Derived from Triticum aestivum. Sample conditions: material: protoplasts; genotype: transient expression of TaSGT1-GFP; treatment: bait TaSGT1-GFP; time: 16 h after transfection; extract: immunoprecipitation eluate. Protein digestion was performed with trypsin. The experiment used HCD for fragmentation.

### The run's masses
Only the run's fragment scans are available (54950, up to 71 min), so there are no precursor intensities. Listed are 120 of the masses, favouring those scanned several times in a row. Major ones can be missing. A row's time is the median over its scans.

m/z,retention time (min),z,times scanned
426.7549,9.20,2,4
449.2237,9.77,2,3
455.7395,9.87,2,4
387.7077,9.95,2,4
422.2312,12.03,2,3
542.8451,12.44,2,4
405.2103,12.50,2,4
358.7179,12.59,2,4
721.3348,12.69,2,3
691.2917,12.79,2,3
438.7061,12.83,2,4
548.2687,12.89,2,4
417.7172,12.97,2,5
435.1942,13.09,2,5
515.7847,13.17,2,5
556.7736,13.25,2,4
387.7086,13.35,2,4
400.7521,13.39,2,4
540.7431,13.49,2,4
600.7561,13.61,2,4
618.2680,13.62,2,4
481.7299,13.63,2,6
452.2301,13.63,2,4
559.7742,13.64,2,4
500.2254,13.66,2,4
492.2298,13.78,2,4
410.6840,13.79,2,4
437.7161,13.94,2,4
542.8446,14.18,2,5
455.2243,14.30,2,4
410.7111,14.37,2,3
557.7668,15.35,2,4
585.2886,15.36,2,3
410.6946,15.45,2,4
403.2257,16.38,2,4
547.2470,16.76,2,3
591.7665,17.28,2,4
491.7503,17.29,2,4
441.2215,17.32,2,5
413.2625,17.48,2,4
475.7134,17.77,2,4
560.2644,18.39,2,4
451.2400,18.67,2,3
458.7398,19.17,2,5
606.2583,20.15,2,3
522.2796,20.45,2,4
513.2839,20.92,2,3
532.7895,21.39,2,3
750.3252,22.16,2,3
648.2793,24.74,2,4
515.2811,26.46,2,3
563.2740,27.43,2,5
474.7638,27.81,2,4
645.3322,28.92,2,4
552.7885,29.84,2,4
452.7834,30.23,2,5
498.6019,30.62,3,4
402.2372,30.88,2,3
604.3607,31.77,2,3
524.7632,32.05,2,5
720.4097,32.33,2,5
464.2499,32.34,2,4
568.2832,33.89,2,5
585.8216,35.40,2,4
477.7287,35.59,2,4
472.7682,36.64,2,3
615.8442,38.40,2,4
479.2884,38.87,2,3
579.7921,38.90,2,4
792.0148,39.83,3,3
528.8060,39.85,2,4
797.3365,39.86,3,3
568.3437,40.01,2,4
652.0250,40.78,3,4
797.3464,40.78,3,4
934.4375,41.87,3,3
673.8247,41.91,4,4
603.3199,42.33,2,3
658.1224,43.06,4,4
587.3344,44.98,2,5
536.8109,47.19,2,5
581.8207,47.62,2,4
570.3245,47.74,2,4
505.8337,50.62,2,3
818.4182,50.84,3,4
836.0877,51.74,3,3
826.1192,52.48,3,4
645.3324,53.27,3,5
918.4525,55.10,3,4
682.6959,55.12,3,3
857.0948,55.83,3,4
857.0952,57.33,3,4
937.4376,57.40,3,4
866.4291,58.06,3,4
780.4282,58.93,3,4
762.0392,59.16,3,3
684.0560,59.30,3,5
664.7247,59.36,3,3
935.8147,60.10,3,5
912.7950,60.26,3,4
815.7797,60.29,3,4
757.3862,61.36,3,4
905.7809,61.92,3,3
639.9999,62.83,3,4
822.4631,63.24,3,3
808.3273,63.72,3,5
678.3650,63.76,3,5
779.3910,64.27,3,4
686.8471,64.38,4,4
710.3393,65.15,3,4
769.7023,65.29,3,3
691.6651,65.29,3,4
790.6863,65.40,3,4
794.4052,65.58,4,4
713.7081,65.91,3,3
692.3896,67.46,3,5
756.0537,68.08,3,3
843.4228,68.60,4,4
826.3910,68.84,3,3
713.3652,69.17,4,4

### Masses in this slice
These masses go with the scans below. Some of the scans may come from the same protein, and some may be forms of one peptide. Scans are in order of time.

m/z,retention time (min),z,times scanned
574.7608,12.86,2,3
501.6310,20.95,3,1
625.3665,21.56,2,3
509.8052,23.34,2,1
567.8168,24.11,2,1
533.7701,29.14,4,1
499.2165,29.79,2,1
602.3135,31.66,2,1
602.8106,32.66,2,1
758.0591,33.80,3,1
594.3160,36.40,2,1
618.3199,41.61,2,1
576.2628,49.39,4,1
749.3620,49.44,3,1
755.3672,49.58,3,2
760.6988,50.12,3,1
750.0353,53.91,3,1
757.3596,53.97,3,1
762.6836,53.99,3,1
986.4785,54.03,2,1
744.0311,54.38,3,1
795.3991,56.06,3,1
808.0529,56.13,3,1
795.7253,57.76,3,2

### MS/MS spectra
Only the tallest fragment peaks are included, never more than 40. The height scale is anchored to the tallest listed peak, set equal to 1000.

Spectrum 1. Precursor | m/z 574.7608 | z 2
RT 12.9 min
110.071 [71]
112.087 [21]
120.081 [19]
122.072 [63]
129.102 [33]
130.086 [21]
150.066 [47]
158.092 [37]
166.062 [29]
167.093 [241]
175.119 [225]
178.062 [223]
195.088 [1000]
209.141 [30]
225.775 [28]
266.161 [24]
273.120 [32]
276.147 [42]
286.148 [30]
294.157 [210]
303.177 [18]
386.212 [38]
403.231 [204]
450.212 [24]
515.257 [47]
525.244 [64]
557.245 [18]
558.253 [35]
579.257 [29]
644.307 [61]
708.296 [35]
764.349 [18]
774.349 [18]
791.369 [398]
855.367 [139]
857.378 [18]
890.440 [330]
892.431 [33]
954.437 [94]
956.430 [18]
Fragment matches:
| m/z | ion |
|---|---|
| 175.119 | y(1) |
| 303.177 | y(2) |
| 450.212 | y(3) |
| 579.257 | y(4) |
| 708.296 | y(5) |
| 855.367 | y(6) |
| 954.437 | y(7) |
| 195.088 | b(2) |
| 294.157 | b(3) |
| 158.092 | y(1)-NH3 |
| 286.148 | y(2)-NH3 |
| 386.212 | y(3)-CH4SO |
| 515.257 | y(4)-CH4SO |
| 791.369 | y(6)-CH4SO |
| 890.440 | y(7)-CH4SO |
| 276.147 | b(3)-H2O |
| 167.093 | a(2) |
| 266.161 | a(3) |
| 110.071 | H immonium |
| 112.087 | R-NH3 immonium |
| 120.081 | F immonium |
Matches:
- GHVFEEM(ox)QR, 0.99
Protein: Tr-type G domain-containing protein (LOC123087809, A0A3B6I3X0)

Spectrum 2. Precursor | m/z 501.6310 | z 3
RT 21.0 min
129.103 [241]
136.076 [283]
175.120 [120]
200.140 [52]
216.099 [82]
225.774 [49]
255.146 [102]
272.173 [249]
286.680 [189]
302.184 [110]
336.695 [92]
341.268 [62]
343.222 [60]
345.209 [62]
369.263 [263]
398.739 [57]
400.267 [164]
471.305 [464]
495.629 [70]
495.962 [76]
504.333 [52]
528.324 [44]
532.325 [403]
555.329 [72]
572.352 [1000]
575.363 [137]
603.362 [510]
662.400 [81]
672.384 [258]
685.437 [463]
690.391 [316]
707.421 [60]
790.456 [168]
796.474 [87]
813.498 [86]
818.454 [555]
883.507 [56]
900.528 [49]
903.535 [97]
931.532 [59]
Fragment matches:
| m/z | ion |
|---|---|
| 175.120 | y(1) |
| 272.173 | y(2) |
| 400.267 | y(3) |
| 471.305 | y(4) |
| 572.352 | y(5) |
| 286.680 | y(5)++ |
| 685.437 | y(6) |
| 343.222 | y(6)++ |
| 813.498 | y(7) |
| 900.528 | y(8) |
| 369.263 | b(3) |
| 532.325 | b(4) |
| 603.362 | b(5) |
| 302.184 | b(5)++ |
| 690.391 | b(6) |
| 818.454 | b(7) |
| 931.532 | b(8) |
| 255.146 | y(2)-NH3 |
| 555.329 | y(5)-NH3 |
| 796.474 | y(7)-NH3 |
| 398.739 | y(7)-NH3++ |
| 883.507 | y(8)-NH3 |
| 672.384 | b(6)-H2O |
| 336.695 | b(6)-H2O++ |
| 341.268 | a(3) |
| 504.333 | a(4) |
| 662.400 | a(6) |
| 790.456 | a(7) |
| 495.629 | precursor-H2O+++ |
| 495.962 | precursor-NH3+++ |
| 200.140 | internal AK |
| 216.099 | internal SQ |
| 136.076 | Y immonium |
Matches:
- RVIYASQLTAKPR, 0.99
Protein: Tr-type G domain-containing protein (LOC123087809, A0A3B6I3X0)

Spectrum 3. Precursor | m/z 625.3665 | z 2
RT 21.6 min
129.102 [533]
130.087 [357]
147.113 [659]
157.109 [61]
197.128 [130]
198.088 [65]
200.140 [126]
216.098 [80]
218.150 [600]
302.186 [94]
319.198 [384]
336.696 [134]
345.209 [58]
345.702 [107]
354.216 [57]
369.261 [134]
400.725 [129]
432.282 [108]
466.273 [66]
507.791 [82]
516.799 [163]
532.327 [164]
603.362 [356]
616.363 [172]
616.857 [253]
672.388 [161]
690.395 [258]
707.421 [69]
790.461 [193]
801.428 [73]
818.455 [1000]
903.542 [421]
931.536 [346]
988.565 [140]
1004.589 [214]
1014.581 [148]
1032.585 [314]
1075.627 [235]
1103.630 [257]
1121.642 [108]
Compared with scan 2, this peptide measures about 253.15 Da lighter. Recurring here: that scan's b(3), b(4), b(5), b(5)++, b(6), b(7) and b(8). Shifted by that mass: that scan's y(3) to 147.113 (y(1) here), y(4) to 218.150 (y(2) here), y(5) to 319.198 (y(3) here), y(6) to 432.282 (y(4) here).
Fragment matches:
| m/z | ion |
|---|---|
| 147.113 | y(1) |
| 218.150 | y(2) |
| 319.198 | y(3) |
| 432.282 | y(4) |
| 369.261 | b(3) |
| 532.327 | b(4) |
| 603.362 | b(5) |
| 302.186 | b(5)++ |
| 690.395 | b(6) |
| 345.702 | b(6)++ |
| 818.455 | b(7) |
| 931.536 | b(8) |
| 466.273 | b(8)++ |
| 1032.585 | b(9) |
| 516.799 | b(9)++ |
| 1103.630 | b(10) |
| 129.102 | y(1)-H2O |
| 130.087 | y(1)-NH3 |
| 200.140 | y(2)-H2O |
| 672.388 | b(6)-H2O |
| 336.696 | b(6)-H2O++ |
| 801.428 | b(7)-NH3 |
| 400.725 | b(7)-H2O++ |
| 1014.581 | b(9)-H2O |
| 507.791 | b(9)-H2O++ |
| 790.461 | a(7) |
| 903.542 | a(8) |
| 1004.589 | a(9) |
| 1075.627 | a(10) |
| 616.363 | precursor-H2O++ |
| 616.857 | precursor-NH3++ |
| 198.088 | internal SQ-H2O |
| 216.098 | internal SQ |
Matches:
- RVIYASQLTAK, 0.99
Protein: Tr-type G domain-containing protein (LOC123087809, A0A3B6I3X0)

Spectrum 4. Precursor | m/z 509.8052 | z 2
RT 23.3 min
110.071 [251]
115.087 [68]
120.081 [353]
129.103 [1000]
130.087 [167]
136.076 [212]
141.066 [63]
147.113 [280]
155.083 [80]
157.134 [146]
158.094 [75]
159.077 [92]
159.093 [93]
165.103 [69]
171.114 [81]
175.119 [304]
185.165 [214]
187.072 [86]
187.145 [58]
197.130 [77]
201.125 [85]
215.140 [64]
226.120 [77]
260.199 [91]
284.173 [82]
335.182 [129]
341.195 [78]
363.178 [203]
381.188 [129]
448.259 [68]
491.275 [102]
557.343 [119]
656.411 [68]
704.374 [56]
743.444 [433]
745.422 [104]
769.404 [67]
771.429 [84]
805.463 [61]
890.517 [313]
Fragment matches:
| m/z | ion |
|---|---|
| 175.119 | y(1) |
| 557.343 | y(5) |
| 656.411 | y(6) |
| 743.444 | y(7) |
| 890.517 | y(8) |
| 745.422 | b(7) |
| 158.094 | y(1)-NH3 |
| 120.081 | F immonium |
Matches:
- KFSVSPVVR, 0.99
Protein: Tr-type G domain-containing protein (LOC123087809, A0A3B6I3X0)

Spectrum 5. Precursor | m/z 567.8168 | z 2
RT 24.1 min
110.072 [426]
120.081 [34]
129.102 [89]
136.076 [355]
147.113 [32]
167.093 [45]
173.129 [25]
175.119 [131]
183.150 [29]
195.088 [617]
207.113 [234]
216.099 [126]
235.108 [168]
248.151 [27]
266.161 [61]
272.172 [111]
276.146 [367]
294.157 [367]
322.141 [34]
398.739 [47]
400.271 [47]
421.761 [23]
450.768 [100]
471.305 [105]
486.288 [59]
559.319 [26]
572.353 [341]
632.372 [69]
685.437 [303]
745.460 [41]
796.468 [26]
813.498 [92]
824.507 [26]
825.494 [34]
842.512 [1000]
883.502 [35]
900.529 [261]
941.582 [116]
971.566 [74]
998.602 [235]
Compared with scan 2, this peptide measures about 368.25 Da lighter. Recurring here: scan 2's y(1), y(2), y(3), y(4), y(5), y(6), y(7) and y(8). Shifted by that mass: scan 2's b(5) to 235.108 (b(2) here), b(6) to 322.141 (b(3) here).
Fragment matches:
| m/z | ion |
|---|---|
| 175.119 | y(1) |
| 272.172 | y(2) |
| 400.271 | y(3) |
| 471.305 | y(4) |
| 572.353 | y(5) |
| 685.437 | y(6) |
| 813.498 | y(7) |
| 900.529 | y(8) |
| 450.768 | y(8)++ |
| 971.566 | y(9) |
| 486.288 | y(9)++ |
| 235.108 | b(2) |
| 322.141 | b(3) |
| 796.468 | y(7)-NH3 |
| 398.739 | y(7)-NH3++ |
| 883.502 | y(8)-NH3 |
| 207.113 | a(2) |
| 136.076 | Y immonium |
Matches:
- YASQLTAKPR, 0.99
Protein: Tr-type G domain-containing protein (LOC123087809, A0A3B6I3X0)

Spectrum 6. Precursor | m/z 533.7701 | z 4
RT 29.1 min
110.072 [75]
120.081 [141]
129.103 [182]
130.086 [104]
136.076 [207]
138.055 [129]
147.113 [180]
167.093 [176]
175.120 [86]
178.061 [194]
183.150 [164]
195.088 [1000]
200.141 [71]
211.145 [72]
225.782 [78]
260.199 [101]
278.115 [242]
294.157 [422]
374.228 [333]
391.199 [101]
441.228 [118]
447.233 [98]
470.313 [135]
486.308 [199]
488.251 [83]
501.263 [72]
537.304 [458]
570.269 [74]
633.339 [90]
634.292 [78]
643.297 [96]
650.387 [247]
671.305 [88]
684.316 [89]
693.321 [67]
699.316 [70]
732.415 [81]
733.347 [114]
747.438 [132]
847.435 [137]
Fragment matches:
| m/z | ion |
|---|---|
| 147.113 | y(1) |
| 260.199 | y(2) |
| 537.304 | y(4) |
| 650.387 | y(5) |
| 747.438 | y(6) |
| 374.228 | y(6)++ |
| 195.088 | b(2) |
| 294.157 | b(3) |
| 441.228 | b(4) |
| 570.269 | b(5) |
| 699.316 | b(6) |
| 693.321 | b(12)++ |
| 129.103 | y(1)-H2O |
| 130.086 | y(1)-NH3 |
| 634.292 | b(11)-NH3++ |
| 684.316 | b(12)-H2O++ |
| 167.093 | a(2) |
| 183.150 | internal PL-CO |
| 211.145 | internal PL |
| 278.115 | internal YN |
| 391.199 | internal LYN |
| 488.251 | internal PLYN |
| 110.072 | H immonium |
| 120.081 | F immonium |
| 136.076 | Y immonium |
Matches:
- GHVFEEM(ox)QRPGTPLYNIK, 0.99
Protein: Tr-type G domain-containing protein (LOC123087809, A0A3B6I3X0)

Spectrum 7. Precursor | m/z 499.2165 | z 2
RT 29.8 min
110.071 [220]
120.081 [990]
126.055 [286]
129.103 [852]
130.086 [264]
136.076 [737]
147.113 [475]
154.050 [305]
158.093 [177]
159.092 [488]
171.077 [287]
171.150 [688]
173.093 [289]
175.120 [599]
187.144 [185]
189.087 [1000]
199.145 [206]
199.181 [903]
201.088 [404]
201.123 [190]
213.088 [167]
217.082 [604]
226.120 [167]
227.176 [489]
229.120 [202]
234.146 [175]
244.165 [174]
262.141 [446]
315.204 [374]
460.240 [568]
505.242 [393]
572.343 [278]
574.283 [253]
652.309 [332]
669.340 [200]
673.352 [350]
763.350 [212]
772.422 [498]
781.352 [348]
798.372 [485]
Fragment matches:
| m/z | ion |
|---|---|
| 147.113 | y(1) |
| 262.141 | y(2) |
| 505.242 | y(4) |
| 652.309 | y(5) |
| 781.352 | y(6) |
| 217.082 | b(2) |
| 129.103 | y(1)-H2O |
| 130.086 | y(1)-NH3 |
| 763.350 | y(6)-H2O |
| 189.087 | a(2) |
| 120.081 | F immonium |
| 159.092 | W immonium |
Matches:
- SEEFGWDK, 0.99
Protein: Tr-type G domain-containing protein (LOC123087809, A0A3B6I3X0)

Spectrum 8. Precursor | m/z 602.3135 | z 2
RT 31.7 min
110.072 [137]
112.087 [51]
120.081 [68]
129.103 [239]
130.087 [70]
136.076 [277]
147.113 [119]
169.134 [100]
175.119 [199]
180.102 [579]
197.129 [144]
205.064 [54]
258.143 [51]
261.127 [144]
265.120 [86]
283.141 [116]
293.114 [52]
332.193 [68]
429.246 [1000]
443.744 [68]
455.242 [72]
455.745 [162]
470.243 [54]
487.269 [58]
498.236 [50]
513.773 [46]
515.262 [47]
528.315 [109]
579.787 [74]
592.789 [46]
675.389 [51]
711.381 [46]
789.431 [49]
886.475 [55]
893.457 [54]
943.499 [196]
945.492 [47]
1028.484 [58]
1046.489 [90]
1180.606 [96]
Fragment matches:
| m/z | ion |
|---|---|
| 147.113 | y(1) |
| 332.193 | y(3) |
| 429.246 | y(4) |
| 528.315 | y(5) |
| 675.389 | y(6) |
| 789.431 | y(7) |
| 886.475 | y(8) |
| 443.744 | y(8)++ |
| 943.499 | y(9) |
| 261.127 | b(2) |
| 129.103 | y(1)-H2O |
| 130.087 | y(1)-NH3 |
| 258.143 | y(2)-NH3 |
| 197.129 | b(2)-CH4SO |
| 711.381 | b(7)-CH4SO |
| 205.064 | internal M(ox)G |
| 283.141 | internal PGQ |
| 120.081 | F immonium |
Matches:
- IM(ox)GPNFVPGQK, 0.99
Protein: Tr-type G domain-containing protein (LOC123087809, A0A3B6I3X0)

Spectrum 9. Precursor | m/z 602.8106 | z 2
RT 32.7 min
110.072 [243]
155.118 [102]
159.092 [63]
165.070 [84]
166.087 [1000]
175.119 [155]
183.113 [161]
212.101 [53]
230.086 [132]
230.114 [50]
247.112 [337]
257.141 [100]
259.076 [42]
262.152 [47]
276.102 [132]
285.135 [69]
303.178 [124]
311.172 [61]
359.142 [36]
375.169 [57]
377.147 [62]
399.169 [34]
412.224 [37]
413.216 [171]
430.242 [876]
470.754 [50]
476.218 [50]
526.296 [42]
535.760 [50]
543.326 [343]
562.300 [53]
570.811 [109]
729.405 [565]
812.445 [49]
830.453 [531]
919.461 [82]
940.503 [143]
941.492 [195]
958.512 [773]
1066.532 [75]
Fragment matches:
| m/z | ion |
|---|---|
| 175.119 | y(1) |
| 262.152 | y(2) |
| 430.242 | y(4) |
| 543.326 | y(5) |
| 729.405 | y(6) |
| 830.453 | y(7) |
| 958.512 | y(8) |
| 247.112 | b(2) |
| 375.169 | b(3) |
| 476.218 | b(4) |
| 413.216 | y(4)-NH3 |
| 526.296 | y(5)-NH3 |
| 812.445 | y(7)-H2O |
| 940.503 | y(8)-H2O |
| 941.492 | y(8)-NH3 |
| 470.754 | y(8)-H2O++ |
| 183.113 | b(2)-CH4SO |
| 311.172 | b(3)-CH4SO |
| 570.811 | precursor-CH4SO++ |
| 212.101 | internal QT-H2O |
| 230.114 | internal QT |
| 276.102 | internal M(ox)Q |
| 359.142 | internal M(ox)QT-H2O |
| 377.147 | internal M(ox)QT |
| 159.092 | W immonium |
Matches:
- VM(ox)QTWLPASR, 0.99
Protein: Tr-type G domain-containing protein (LOC123087809, A0A3B6I3X0)

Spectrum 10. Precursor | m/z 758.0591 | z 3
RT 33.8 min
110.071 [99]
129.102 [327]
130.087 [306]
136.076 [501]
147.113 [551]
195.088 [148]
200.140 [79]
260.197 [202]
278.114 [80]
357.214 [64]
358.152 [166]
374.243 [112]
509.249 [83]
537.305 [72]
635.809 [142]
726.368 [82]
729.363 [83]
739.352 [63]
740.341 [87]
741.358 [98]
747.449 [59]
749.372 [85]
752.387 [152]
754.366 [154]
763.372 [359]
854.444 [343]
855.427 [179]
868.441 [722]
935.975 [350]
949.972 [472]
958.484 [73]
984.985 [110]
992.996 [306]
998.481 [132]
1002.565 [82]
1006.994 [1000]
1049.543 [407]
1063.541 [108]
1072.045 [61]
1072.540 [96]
Relative to scan 6, this peptide measures about 140.10 Da heavier. Shared peaks include scan 6's y(1), y(2), y(4) and y(6). Shifted by that mass, divided by the ion's charge: scan 6's b(12)++ to 763.372 (b(13)++ here).
Fragment matches:
| m/z | ion |
|---|---|
| 147.113 | y(1) |
| 260.197 | y(2) |
| 374.243 | y(3) |
| 537.305 | y(4) |
| 747.449 | y(6) |
| 1002.565 | y(9) |
| 726.368 | b(6) |
| 635.809 | b(10)++ |
| 763.372 | b(13)++ |
| 868.441 | b(15)++ |
| 949.972 | b(16)++ |
| 1006.994 | b(17)++ |
| 1063.541 | b(18)++ |
| 129.102 | y(1)-H2O |
| 130.087 | y(1)-NH3 |
| 357.214 | y(3)-NH3 |
| 1049.543 | y(18)-H2O++ |
| 754.366 | b(13)-H2O++ |
| 998.481 | b(17)-NH3++ |
| 752.387 | precursor-NH3+++ |
| 195.088 | internal GH |
| 278.114 | internal YN |
| 110.071 | H immonium |
| 136.076 | Y immonium |
Matches:
- RGHVFEEMQRPGTPLYNIK, 0.90
Protein: Tr-type G domain-containing protein (LOC123087809, A0A3B6I3X0)

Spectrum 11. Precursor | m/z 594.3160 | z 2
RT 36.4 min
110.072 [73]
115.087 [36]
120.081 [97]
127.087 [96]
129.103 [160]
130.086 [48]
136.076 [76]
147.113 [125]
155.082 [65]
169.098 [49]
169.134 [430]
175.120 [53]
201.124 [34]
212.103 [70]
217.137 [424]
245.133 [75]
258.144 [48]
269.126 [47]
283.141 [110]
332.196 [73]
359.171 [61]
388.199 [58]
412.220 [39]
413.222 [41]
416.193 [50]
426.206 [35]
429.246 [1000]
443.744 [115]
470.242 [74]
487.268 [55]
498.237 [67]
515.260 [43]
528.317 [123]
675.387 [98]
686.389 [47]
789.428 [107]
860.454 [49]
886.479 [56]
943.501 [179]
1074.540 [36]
Against scan 8, this peptide measures about 15.99 Da lighter. Recurring here: that scan's y(3), y(4), y(5), y(6), y(7), y(8), y(8)++ and y(9). Moved by the same mass: that scan's b(2) to 245.133.
Fragment matches:
| m/z | ion |
|---|---|
| 147.113 | y(1) |
| 332.196 | y(3) |
| 429.246 | y(4) |
| 528.317 | y(5) |
| 675.387 | y(6) |
| 789.428 | y(7) |
| 886.479 | y(8) |
| 443.744 | y(8)++ |
| 943.501 | y(9) |
| 1074.540 | y(10) |
| 245.133 | b(2) |
| 129.103 | y(1)-H2O |
| 130.086 | y(1)-NH3 |
| 258.144 | y(2)-NH3 |
| 412.220 | y(4)-NH3 |
| 217.137 | a(2) |
| 127.087 | internal GP-CO |
| 155.082 | internal GP |
| 212.103 | internal PN |
| 269.126 | internal GPN |
| 283.141 | internal PGQ |
| 359.171 | internal PNF |
| 416.193 | internal GPNF |
| 120.081 | F immonium |
Matches:
- IMGPNFVPGQK, 0.99
Protein: Tr-type G domain-containing protein (LOC123087809, A0A3B6I3X0)

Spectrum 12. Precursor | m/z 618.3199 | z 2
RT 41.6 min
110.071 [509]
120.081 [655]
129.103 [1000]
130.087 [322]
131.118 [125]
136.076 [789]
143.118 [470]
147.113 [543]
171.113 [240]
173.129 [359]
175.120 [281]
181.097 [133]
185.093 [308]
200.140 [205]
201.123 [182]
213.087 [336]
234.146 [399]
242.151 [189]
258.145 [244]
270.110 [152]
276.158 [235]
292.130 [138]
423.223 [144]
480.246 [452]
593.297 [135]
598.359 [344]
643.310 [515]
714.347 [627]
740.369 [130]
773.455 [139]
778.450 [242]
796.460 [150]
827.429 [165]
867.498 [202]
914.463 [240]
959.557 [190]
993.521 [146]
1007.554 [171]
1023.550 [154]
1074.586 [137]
Fragment matches:
| m/z | ion |
|---|---|
| 147.113 | y(1) |
| 234.146 | y(2) |
| 1023.550 | y(9) |
| 213.087 | b(2) |
| 270.110 | b(3) |
| 480.246 | b(5) |
| 740.369 | b(7) |
| 129.103 | y(1)-H2O |
| 130.087 | y(1)-NH3 |
| 959.557 | y(9)-CH4SO |
| 1074.586 | y(10)-CH4SO |
| 185.093 | a(2) |
| 136.076 | Y immonium |
Matches:
- PDGPLM(ox)LYVSK, 0.98
Protein: Tr-type G domain-containing protein (LOC123087809, A0A3B6I3X0)

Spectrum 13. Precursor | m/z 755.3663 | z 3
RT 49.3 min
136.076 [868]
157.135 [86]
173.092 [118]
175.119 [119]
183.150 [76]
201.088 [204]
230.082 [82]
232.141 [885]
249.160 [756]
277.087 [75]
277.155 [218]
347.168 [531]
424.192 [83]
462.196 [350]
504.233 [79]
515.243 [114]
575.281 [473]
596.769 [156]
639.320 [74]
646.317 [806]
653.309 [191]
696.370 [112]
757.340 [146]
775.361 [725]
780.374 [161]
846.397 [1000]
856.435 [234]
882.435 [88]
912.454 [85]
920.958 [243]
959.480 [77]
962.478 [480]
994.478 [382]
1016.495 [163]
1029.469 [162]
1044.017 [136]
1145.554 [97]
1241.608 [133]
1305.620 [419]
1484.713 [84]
Fragment matches:
| m/z | ion |
|---|---|
| 175.119 | y(1) |
| 232.141 | y(2) |
| 347.168 | y(3) |
| 462.196 | y(4) |
| 575.281 | y(5) |
| 646.317 | y(6) |
| 775.361 | y(7) |
| 846.397 | y(8) |
| 959.480 | y(9) |
| 1016.495 | y(10) |
| 1145.554 | y(11) |
| 856.435 | y(16)++ |
| 920.958 | y(17)++ |
| 994.478 | y(18)++ |
| 277.155 | b(2) |
| 424.192 | b(3) |
| 780.374 | b(6) |
| 1305.620 | b(11) |
| 653.309 | b(11)++ |
| 962.478 | y(18)-CH4SO++ |
| 249.160 | a(2) |
| 173.092 | internal EA-CO |
| 201.088 | internal EA |
| 277.087 | internal M(ox)E |
| 136.076 | Y immonium |
Matches:
- LYM(ox)EARPLEEGLAEAIDDGR, 0.99
Protein: Tr-type G domain-containing protein (LOC123087809, A0A3B6I3X0)

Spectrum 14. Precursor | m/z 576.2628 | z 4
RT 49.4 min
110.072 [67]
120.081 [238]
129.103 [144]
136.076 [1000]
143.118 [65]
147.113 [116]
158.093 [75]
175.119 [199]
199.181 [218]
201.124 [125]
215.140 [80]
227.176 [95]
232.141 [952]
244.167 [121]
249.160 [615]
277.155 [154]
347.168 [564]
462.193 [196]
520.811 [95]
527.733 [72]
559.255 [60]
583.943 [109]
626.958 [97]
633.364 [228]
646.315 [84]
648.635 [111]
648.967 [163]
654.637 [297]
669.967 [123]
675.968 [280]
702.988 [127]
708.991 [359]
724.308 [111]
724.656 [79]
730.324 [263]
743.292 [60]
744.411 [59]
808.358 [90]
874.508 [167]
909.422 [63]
Fragment matches:
| m/z | ion |
|---|---|
| 175.119 | y(1) |
| 232.141 | y(2) |
| 347.168 | y(3) |
| 462.193 | y(4) |
| 646.315 | y(6) |
| 583.943 | y(16)+++ |
| 626.958 | y(17)+++ |
| 675.968 | y(18)+++ |
| 730.324 | y(19)+++ |
| 277.155 | b(2) |
| 158.093 | y(1)-NH3 |
| 249.160 | a(2) |
| 136.076 | Y immonium |
Matches:
- LYM(ox)EARPLEEGLAEAIDDGR, carrying a calcium ion in place of two protons (+37.947 Da) at an undetermined site, 0.35
- another sequence or form, 0.65
Protein: Tr-type G domain-containing protein (LOC123087809, A0A3B6I3X0), if the peptide is right

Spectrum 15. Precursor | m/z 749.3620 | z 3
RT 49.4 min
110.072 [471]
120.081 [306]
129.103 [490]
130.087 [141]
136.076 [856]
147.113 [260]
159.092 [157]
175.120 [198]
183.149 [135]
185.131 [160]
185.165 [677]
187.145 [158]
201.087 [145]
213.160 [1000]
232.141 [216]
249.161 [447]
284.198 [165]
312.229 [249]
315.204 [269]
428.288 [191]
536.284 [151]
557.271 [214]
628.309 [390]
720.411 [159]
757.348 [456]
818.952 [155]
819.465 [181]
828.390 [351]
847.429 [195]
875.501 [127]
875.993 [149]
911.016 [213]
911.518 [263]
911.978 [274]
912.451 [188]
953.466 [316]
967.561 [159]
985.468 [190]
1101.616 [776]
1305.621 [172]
Fragment matches:
| m/z | ion |
|---|---|
| 175.120 | y(1) |
| 232.141 | y(2) |
| 557.271 | y(5) |
| 628.309 | y(6) |
| 757.348 | y(7) |
| 828.390 | y(8) |
| 847.429 | y(16)++ |
| 985.468 | y(18)++ |
| 1305.621 | b(11) |
| 249.161 | a(2) |
| 136.076 | Y immonium |
Matches:
- LYM(ox)EARPLEEGLAEAIDD(-h2o)GR, 0.20
- LYM(ox)EARPLEEGLAEAID(-h2o)DGR, 0.20
- another sequence or form, 0.60
Protein: Tr-type G domain-containing protein (LOC123087809, A0A3B6I3X0), if the peptide is right

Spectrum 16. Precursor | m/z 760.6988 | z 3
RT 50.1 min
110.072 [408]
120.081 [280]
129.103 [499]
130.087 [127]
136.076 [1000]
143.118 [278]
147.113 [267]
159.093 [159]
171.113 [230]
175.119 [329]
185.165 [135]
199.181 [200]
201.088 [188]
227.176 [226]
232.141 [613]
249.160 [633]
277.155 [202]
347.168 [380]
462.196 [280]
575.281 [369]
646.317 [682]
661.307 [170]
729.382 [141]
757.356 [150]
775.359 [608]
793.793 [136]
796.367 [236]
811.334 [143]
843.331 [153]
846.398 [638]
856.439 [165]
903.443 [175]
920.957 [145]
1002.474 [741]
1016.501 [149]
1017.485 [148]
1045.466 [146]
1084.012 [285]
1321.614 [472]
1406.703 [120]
Compared with scan 13, the neutral mass is about 16.00 Da heavier. The peaks in common include scan 13's y(4), y(5), y(6), y(7), y(8), y(10), y(16)++ and y(17)++. Moved by the same mass, divided by the ion's charge: scan 13's b(6) to 796.367, b(11) to 1321.614, b(11)++ to 661.307, y(18)++ to 1002.474.
Fragment matches:
| m/z | ion |
|---|---|
| 175.119 | y(1) |
| 232.141 | y(2) |
| 347.168 | y(3) |
| 462.196 | y(4) |
| 575.281 | y(5) |
| 646.317 | y(6) |
| 775.359 | y(7) |
| 846.398 | y(8) |
| 1016.501 | y(10) |
| 856.439 | y(16)++ |
| 920.957 | y(17)++ |
| 1002.474 | y(18)++ |
| 1084.012 | y(19)++ |
| 277.155 | b(2) |
| 796.367 | b(6) |
| 1321.614 | b(11) |
| 661.307 | b(11)++ |
| 757.356 | y(7)-H2O |
| 249.160 | a(2) |
| 143.118 | internal GL-CO |
| 171.113 | internal GL |
| 201.088 | internal EA |
| 136.076 | Y immonium |
Matches:
- LYM(diox)EARPLEEGLAEAIDDGR, 0.90
Protein: Tr-type G domain-containing protein (LOC123087809, A0A3B6I3X0)

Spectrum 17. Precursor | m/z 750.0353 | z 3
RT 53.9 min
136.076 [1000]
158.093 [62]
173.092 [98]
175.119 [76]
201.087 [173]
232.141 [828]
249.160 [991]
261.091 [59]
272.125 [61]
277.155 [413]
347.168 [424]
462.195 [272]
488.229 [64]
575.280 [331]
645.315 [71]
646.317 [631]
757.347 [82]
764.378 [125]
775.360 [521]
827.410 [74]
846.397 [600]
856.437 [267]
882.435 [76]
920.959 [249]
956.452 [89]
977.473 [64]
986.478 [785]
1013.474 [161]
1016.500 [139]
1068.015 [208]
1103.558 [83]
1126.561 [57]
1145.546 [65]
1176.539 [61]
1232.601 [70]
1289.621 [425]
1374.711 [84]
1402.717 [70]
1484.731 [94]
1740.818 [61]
Relative to scan 13, this peptide measures about 15.99 Da lighter. Shared peaks include that scan's y(5), y(6), y(7), y(8), y(10), y(11), y(16)++ and y(17)++. Moved by the same mass, divided by the ion's charge: that scan's b(6) to 764.378, b(11) to 1289.621, b(11)++ to 645.315, y(18)++ to 986.478.
Fragment matches:
| m/z | ion |
|---|---|
| 175.119 | y(1) |
| 232.141 | y(2) |
| 347.168 | y(3) |
| 462.195 | y(4) |
| 575.280 | y(5) |
| 646.317 | y(6) |
| 775.360 | y(7) |
| 846.397 | y(8) |
| 1016.500 | y(10) |
| 1145.546 | y(11) |
| 1484.731 | y(14) |
| 856.437 | y(16)++ |
| 920.959 | y(17)++ |
| 986.478 | y(18)++ |
| 1068.015 | y(19)++ |
| 277.155 | b(2) |
| 764.378 | b(6) |
| 1103.558 | b(9) |
| 1232.601 | b(10) |
| 1289.621 | b(11) |
| 645.315 | b(11)++ |
| 1402.717 | b(12) |
| 158.093 | y(1)-NH3 |
| 757.347 | y(7)-H2O |
| 977.473 | y(18)-H2O++ |
| 249.160 | a(2) |
| 1374.711 | a(12) |
| 173.092 | internal EA-CO |
| 201.087 | internal EA |
| 261.091 | internal ME |
| 272.125 | internal AEA |
| 488.229 | internal MEAR |
| 136.076 | Y immonium |
Matches:
- LYMEARPLEEGLAEAIDDGR, 0.99
Protein: Tr-type G domain-containing protein (LOC123087809, A0A3B6I3X0)

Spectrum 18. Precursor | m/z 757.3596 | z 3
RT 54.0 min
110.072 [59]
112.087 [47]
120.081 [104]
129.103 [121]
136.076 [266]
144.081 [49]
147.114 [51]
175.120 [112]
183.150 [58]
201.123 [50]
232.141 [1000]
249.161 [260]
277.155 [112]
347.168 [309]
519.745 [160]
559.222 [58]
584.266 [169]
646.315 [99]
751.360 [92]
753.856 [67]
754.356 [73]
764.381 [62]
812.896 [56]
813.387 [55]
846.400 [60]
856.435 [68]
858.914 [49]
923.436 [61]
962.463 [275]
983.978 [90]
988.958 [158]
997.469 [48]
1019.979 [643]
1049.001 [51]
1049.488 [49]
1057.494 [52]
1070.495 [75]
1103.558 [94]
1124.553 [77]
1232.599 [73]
Fragment matches: none
Matches: unidentified

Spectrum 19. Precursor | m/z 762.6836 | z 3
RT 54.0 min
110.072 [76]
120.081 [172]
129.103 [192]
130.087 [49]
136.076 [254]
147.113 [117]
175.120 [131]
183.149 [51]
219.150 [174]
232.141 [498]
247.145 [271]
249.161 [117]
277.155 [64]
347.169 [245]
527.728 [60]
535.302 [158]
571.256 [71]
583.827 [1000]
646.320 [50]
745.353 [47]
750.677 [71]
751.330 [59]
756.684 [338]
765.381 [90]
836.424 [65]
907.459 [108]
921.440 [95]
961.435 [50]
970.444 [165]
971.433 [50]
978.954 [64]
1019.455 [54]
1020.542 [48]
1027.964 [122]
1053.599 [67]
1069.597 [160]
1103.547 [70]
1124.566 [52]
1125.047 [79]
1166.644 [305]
Fragment matches:
| m/z | ion |
|---|---|
| 175.120 | y(1) |
| 232.141 | y(2) |
| 347.169 | y(3) |
| 646.320 | y(6) |
| 277.155 | b(2) |
| 970.444 | b(17)++ |
| 1027.964 | b(18)++ |
| 1019.455 | b(18)-NH3++ |
| 249.161 | a(2) |
| 756.684 | precursor-H2O+++ |
| 136.076 | Y immonium |
Matches:
- LYMEARPLEEGLAEAIDDGR with a potassium ion in place of a proton (+37.956 Da); the site is not settled, 0.40
- another sequence or form, 0.60
Protein: Tr-type G domain-containing protein (LOC123087809, A0A3B6I3X0), if the peptide is right

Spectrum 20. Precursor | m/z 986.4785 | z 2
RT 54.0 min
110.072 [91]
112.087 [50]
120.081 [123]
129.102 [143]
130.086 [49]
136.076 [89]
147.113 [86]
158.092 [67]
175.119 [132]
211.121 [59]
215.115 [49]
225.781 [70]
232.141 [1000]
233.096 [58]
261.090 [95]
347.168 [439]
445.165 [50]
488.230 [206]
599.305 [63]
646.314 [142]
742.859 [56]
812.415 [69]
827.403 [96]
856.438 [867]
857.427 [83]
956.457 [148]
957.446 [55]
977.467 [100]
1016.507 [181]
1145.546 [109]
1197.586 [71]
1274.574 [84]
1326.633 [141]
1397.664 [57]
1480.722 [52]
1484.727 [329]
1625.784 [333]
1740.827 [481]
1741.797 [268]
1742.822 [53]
Against scan 17, the neutral mass is about 276.14 Da lighter. Shared peaks include scan 17's y(1), y(2), y(3), y(6), y(10), y(11), y(14) and y(16)++. Moved by the same mass: scan 17's b(6) to 488.230 (b(4) here), b(9) to 827.403 (b(7) here), b(10) to 956.457 (b(8) here).
Fragment matches:
| m/z | ion |
|---|---|
| 175.119 | y(1) |
| 232.141 | y(2) |
| 347.168 | y(3) |
| 646.314 | y(6) |
| 1016.507 | y(10) |
| 1145.546 | y(11) |
| 1274.574 | y(12) |
| 1484.727 | y(14) |
| 742.859 | y(14)++ |
| 856.438 | y(16)++ |
| 261.090 | b(2) |
| 488.230 | b(4) |
| 827.403 | b(7) |
| 956.457 | b(8) |
| 1197.586 | b(11) |
| 599.305 | b(11)++ |
| 1326.633 | b(12) |
| 1397.664 | b(13) |
| 1625.784 | b(15) |
| 1740.827 | b(16) |
| 158.092 | y(1)-NH3 |
| 215.115 | y(2)-NH3 |
| 445.165 | y(4)-NH3 |
| 812.415 | y(15)-NH3++ |
| 233.096 | a(2) |
| 977.467 | precursor-H2O++ |
| 112.087 | R-NH3 immonium |
Matches:
- MEARPLEEGLAEAIDDGR, 0.99
Protein: Tr-type G domain-containing protein (LOC123087809, A0A3B6I3X0)

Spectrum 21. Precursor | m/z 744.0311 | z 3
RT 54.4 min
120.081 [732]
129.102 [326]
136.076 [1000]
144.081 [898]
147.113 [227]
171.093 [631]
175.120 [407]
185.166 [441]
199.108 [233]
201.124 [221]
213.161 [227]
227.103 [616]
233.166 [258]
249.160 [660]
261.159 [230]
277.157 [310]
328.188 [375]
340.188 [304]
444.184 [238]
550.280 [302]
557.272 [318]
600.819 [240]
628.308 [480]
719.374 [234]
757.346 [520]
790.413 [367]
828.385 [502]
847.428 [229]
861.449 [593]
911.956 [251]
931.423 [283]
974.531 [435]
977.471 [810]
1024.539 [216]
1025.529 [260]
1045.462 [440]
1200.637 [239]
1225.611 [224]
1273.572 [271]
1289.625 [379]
Fragment matches:
| m/z | ion |
|---|---|
| 175.120 | y(1) |
| 444.184 | y(4) |
| 557.272 | y(5) |
| 628.308 | y(6) |
| 757.346 | y(7) |
| 828.385 | y(8) |
| 847.428 | y(16)++ |
| 911.956 | y(17)++ |
| 977.471 | y(18)++ |
| 277.157 | b(2) |
| 974.531 | b(8) |
| 1289.625 | b(11) |
| 249.160 | a(2) |
| 340.188 | internal PLE |
| 136.076 | Y immonium |
Matches:
- LYMEARPLEEGLAEAIDD(-h2o)GR, 0.45
- LYMEARPLEEGLAEAID(-h2o)DGR, 0.45
Protein: Tr-type G domain-containing protein (LOC123087809, A0A3B6I3X0)

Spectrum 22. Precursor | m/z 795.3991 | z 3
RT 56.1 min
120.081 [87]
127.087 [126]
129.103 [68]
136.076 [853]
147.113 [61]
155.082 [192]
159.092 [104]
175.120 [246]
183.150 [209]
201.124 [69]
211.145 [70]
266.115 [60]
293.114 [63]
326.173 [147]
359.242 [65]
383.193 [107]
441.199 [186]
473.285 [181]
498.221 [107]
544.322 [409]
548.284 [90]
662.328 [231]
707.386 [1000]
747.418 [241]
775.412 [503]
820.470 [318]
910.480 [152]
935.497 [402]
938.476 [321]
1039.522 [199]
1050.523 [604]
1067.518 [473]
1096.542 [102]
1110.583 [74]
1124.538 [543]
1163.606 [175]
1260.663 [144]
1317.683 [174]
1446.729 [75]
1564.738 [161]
Fragment matches:
| m/z | ion |
|---|---|
| 175.120 | y(1) |
| 359.242 | y(3) |
| 473.285 | y(4) |
| 544.322 | y(5) |
| 707.386 | y(6) |
| 820.470 | y(7) |
| 935.497 | y(8) |
| 1050.523 | y(9) |
| 1163.606 | y(10) |
| 1260.663 | y(11) |
| 1317.683 | y(12) |
| 1446.729 | y(13) |
| 548.284 | b(4) |
| 662.328 | b(5) |
| 775.412 | b(6) |
| 938.476 | b(7) |
| 1067.518 | b(8) |
| 1124.538 | b(9) |
| 1564.738 | b(13) |
| 1096.542 | b(19)-H2O++ |
| 747.418 | a(6) |
| 910.480 | a(7) |
| 1039.522 | a(8) |
| 127.087 | internal GP-CO |
| 155.082 | internal GP |
| 183.150 | internal PL-CO |
| 211.145 | internal PL |
| 293.114 | internal YE |
| 326.173 | internal PLD |
| 383.193 | internal GPLD |
| 441.199 | internal PLDD |
| 136.076 | Y immonium |
Matches:
- YRVENLYEGPLDDIYANAIR, 0.99
Protein: Tr-type G domain-containing protein (LOC123087809, A0A3B6I3X0)

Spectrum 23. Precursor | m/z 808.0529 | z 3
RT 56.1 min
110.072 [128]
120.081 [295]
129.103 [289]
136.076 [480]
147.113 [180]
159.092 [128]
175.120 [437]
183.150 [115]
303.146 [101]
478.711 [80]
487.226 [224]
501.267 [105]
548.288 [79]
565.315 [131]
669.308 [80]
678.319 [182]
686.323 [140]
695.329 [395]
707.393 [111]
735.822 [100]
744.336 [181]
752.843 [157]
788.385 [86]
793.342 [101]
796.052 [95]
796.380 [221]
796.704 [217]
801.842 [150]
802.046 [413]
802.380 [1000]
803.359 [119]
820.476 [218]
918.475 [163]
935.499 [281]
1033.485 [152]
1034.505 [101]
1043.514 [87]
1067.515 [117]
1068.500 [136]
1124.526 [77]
Fragment matches:
| m/z | ion |
|---|---|
| 175.120 | y(1) |
| 707.393 | y(6) |
| 820.476 | y(7) |
| 935.499 | y(8) |
| 678.319 | y(12)++ |
| 548.288 | b(4) |
| 1067.515 | b(8) |
| 1124.526 | b(9) |
| 744.336 | b(12)++ |
| 801.842 | b(13)++ |
| 918.475 | y(8)-NH3 |
| 669.308 | y(12)-H2O++ |
| 303.146 | b(2)-NH3 |
| 735.822 | b(12)-NH3++ |
| 793.342 | b(13)-NH3++ |
| 802.046 | precursor-H2O+++ |
| 802.380 | precursor-NH3+++ |
| 136.076 | Y immonium |
Matches:
- YRVENLYEGPLDDIYANAIR with a potassium ion in place of a proton (+37.956 Da); the site is not settled, 0.40
- another sequence or form, 0.60
Protein: Tr-type G domain-containing protein (LOC123087809, A0A3B6I3X0), if the peptide is right

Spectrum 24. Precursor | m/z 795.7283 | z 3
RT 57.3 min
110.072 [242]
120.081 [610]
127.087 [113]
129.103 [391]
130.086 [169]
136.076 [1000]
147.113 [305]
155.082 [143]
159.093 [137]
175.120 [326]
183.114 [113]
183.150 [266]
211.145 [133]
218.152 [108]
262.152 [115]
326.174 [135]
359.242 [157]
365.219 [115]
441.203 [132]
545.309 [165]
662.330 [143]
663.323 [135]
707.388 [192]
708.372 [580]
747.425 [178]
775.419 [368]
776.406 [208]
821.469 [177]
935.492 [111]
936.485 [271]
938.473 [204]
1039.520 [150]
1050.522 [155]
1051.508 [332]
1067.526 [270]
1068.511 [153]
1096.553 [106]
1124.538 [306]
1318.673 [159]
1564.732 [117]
Compared with scan 22, the neutral mass is about 0.99 Da heavier. Shared peaks include that scan's b(5), b(6), b(7), b(8), b(9), b(13), y(1) and y(3). Shifted by that mass: that scan's y(5) to 545.309, y(6) to 708.372, y(7) to 821.469, y(8) to 936.485, y(9) to 1051.508.
Fragment matches:
| m/z | ion |
|---|---|
| 175.120 | y(1) |
| 359.242 | y(3) |
| 545.309 | y(5) |
| 708.372 | y(6) |
| 821.469 | y(7) |
| 936.485 | y(8) |
| 1051.508 | y(9) |
| 1318.673 | y(12) |
| 662.330 | b(5) |
| 775.419 | b(6) |
| 938.473 | b(7) |
| 1067.526 | b(8) |
| 1124.538 | b(9) |
| 1564.732 | b(13) |
| 1096.553 | a(9) |
| 127.087 | internal GP-CO |
| 155.082 | internal GP |
| 183.150 | internal PL-CO |
| 211.145 | internal PL |
| 326.174 | internal PLD |
| 441.203 | internal PLDD |
| 136.076 | Y immonium |
Matches:
- YRVENLYEGPLDDIYAN(deam)AIR, 0.98
Protein: Tr-type G domain-containing protein (LOC123087809, A0A3B6I3X0)

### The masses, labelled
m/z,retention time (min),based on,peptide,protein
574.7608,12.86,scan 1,GHVFEEM(ox)QR,Tr-type G domain-containing protein (A0A3B6I3X0)
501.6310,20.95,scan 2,RVIYASQLTAKPR,Tr-type G domain-containing protein (A0A3B6I3X0)
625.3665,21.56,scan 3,RVIYASQLTAK,Tr-type G domain-containing protein (A0A3B6I3X0)
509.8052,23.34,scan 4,KFSVSPVVR,Tr-type G domain-containing protein (A0A3B6I3X0)
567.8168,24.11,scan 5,YASQLTAKPR,Tr-type G domain-containing protein (A0A3B6I3X0)
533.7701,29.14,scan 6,GHVFEEM(ox)QRPGTPLYNIK,Tr-type G domain-containing protein (A0A3B6I3X0)
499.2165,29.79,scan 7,SEEFGWDK,Tr-type G domain-containing protein (A0A3B6I3X0)
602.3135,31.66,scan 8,IM(ox)GPNFVPGQK,Tr-type G domain-containing protein (A0A3B6I3X0)
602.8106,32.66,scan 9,VM(ox)QTWLPASR,Tr-type G domain-containing protein (A0A3B6I3X0)
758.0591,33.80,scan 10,RGHVFEEMQRPGTPLYNIK,Tr-type G domain-containing protein (A0A3B6I3X0)
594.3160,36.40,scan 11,IMGPNFVPGQK,Tr-type G domain-containing protein (A0A3B6I3X0)
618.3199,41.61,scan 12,PDGPLM(ox)LYVSK,Tr-type G domain-containing protein (A0A3B6I3X0)
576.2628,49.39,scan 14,LYM(ox)EARPLEEGLAEAIDDGR with a calcium ion in place of two protons (+37.947 Da); the site is not settled (only a guess),"Tr-type G domain-containing protein (A0A3B6I3X0), if the peptide is right"
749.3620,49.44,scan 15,LYM(ox)EARPLEEGLAEAIDD(-h2o)GR (only a guess),"Tr-type G domain-containing protein (A0A3B6I3X0), if the peptide is right"
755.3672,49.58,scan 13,LYM(ox)EARPLEEGLAEAIDDGR,Tr-type G domain-containing protein (A0A3B6I3X0)
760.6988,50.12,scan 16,LYM(diox)EARPLEEGLAEAIDDGR,Tr-type G domain-containing protein (A0A3B6I3X0)
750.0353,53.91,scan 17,LYMEARPLEEGLAEAIDDGR,Tr-type G domain-containing protein (A0A3B6I3X0)
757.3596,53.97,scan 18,no label,-
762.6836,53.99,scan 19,"LYMEARPLEEGLAEAIDDGR and a potassium ion in place of a proton (+37.956 Da), position not fixed by the fragments (only a guess)","Tr-type G domain-containing protein (A0A3B6I3X0), if the peptide is right"
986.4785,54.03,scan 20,MEARPLEEGLAEAIDDGR,Tr-type G domain-containing protein (A0A3B6I3X0)
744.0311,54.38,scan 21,LYMEARPLEEGLAEAIDD(-h2o)GR (site uncertain),Tr-type G domain-containing protein (A0A3B6I3X0)
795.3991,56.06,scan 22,YRVENLYEGPLDDIYANAIR,Tr-type G domain-containing protein (A0A3B6I3X0)
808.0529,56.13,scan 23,"YRVENLYEGPLDDIYANAIR and a potassium ion in place of a proton (+37.956 Da), position not fixed by the fragments (only a guess)","Tr-type G domain-containing protein (A0A3B6I3X0), if the peptide is right"
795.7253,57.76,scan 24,YRVENLYEGPLDDIYAN(deam)AIR,Tr-type G domain-containing protein (A0A3B6I3X0)

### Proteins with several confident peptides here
- Scans 1, 2, 3, 4, 5, 6, 7, 8, 9, 10, 11, 12, 13, 16, 17, 20, 21, 22 and 24: 14 peptides of Tr-type G domain-containing protein (LOC123087809, A0A3B6I3X0). These scans cover residues 321-330, 349-368, 372-382, 411-421, 482-490, 587-606, 621-628, 712-724 and 752-770 of its 843 residues. Scans 14, 15, 19 and 23 may belong here too.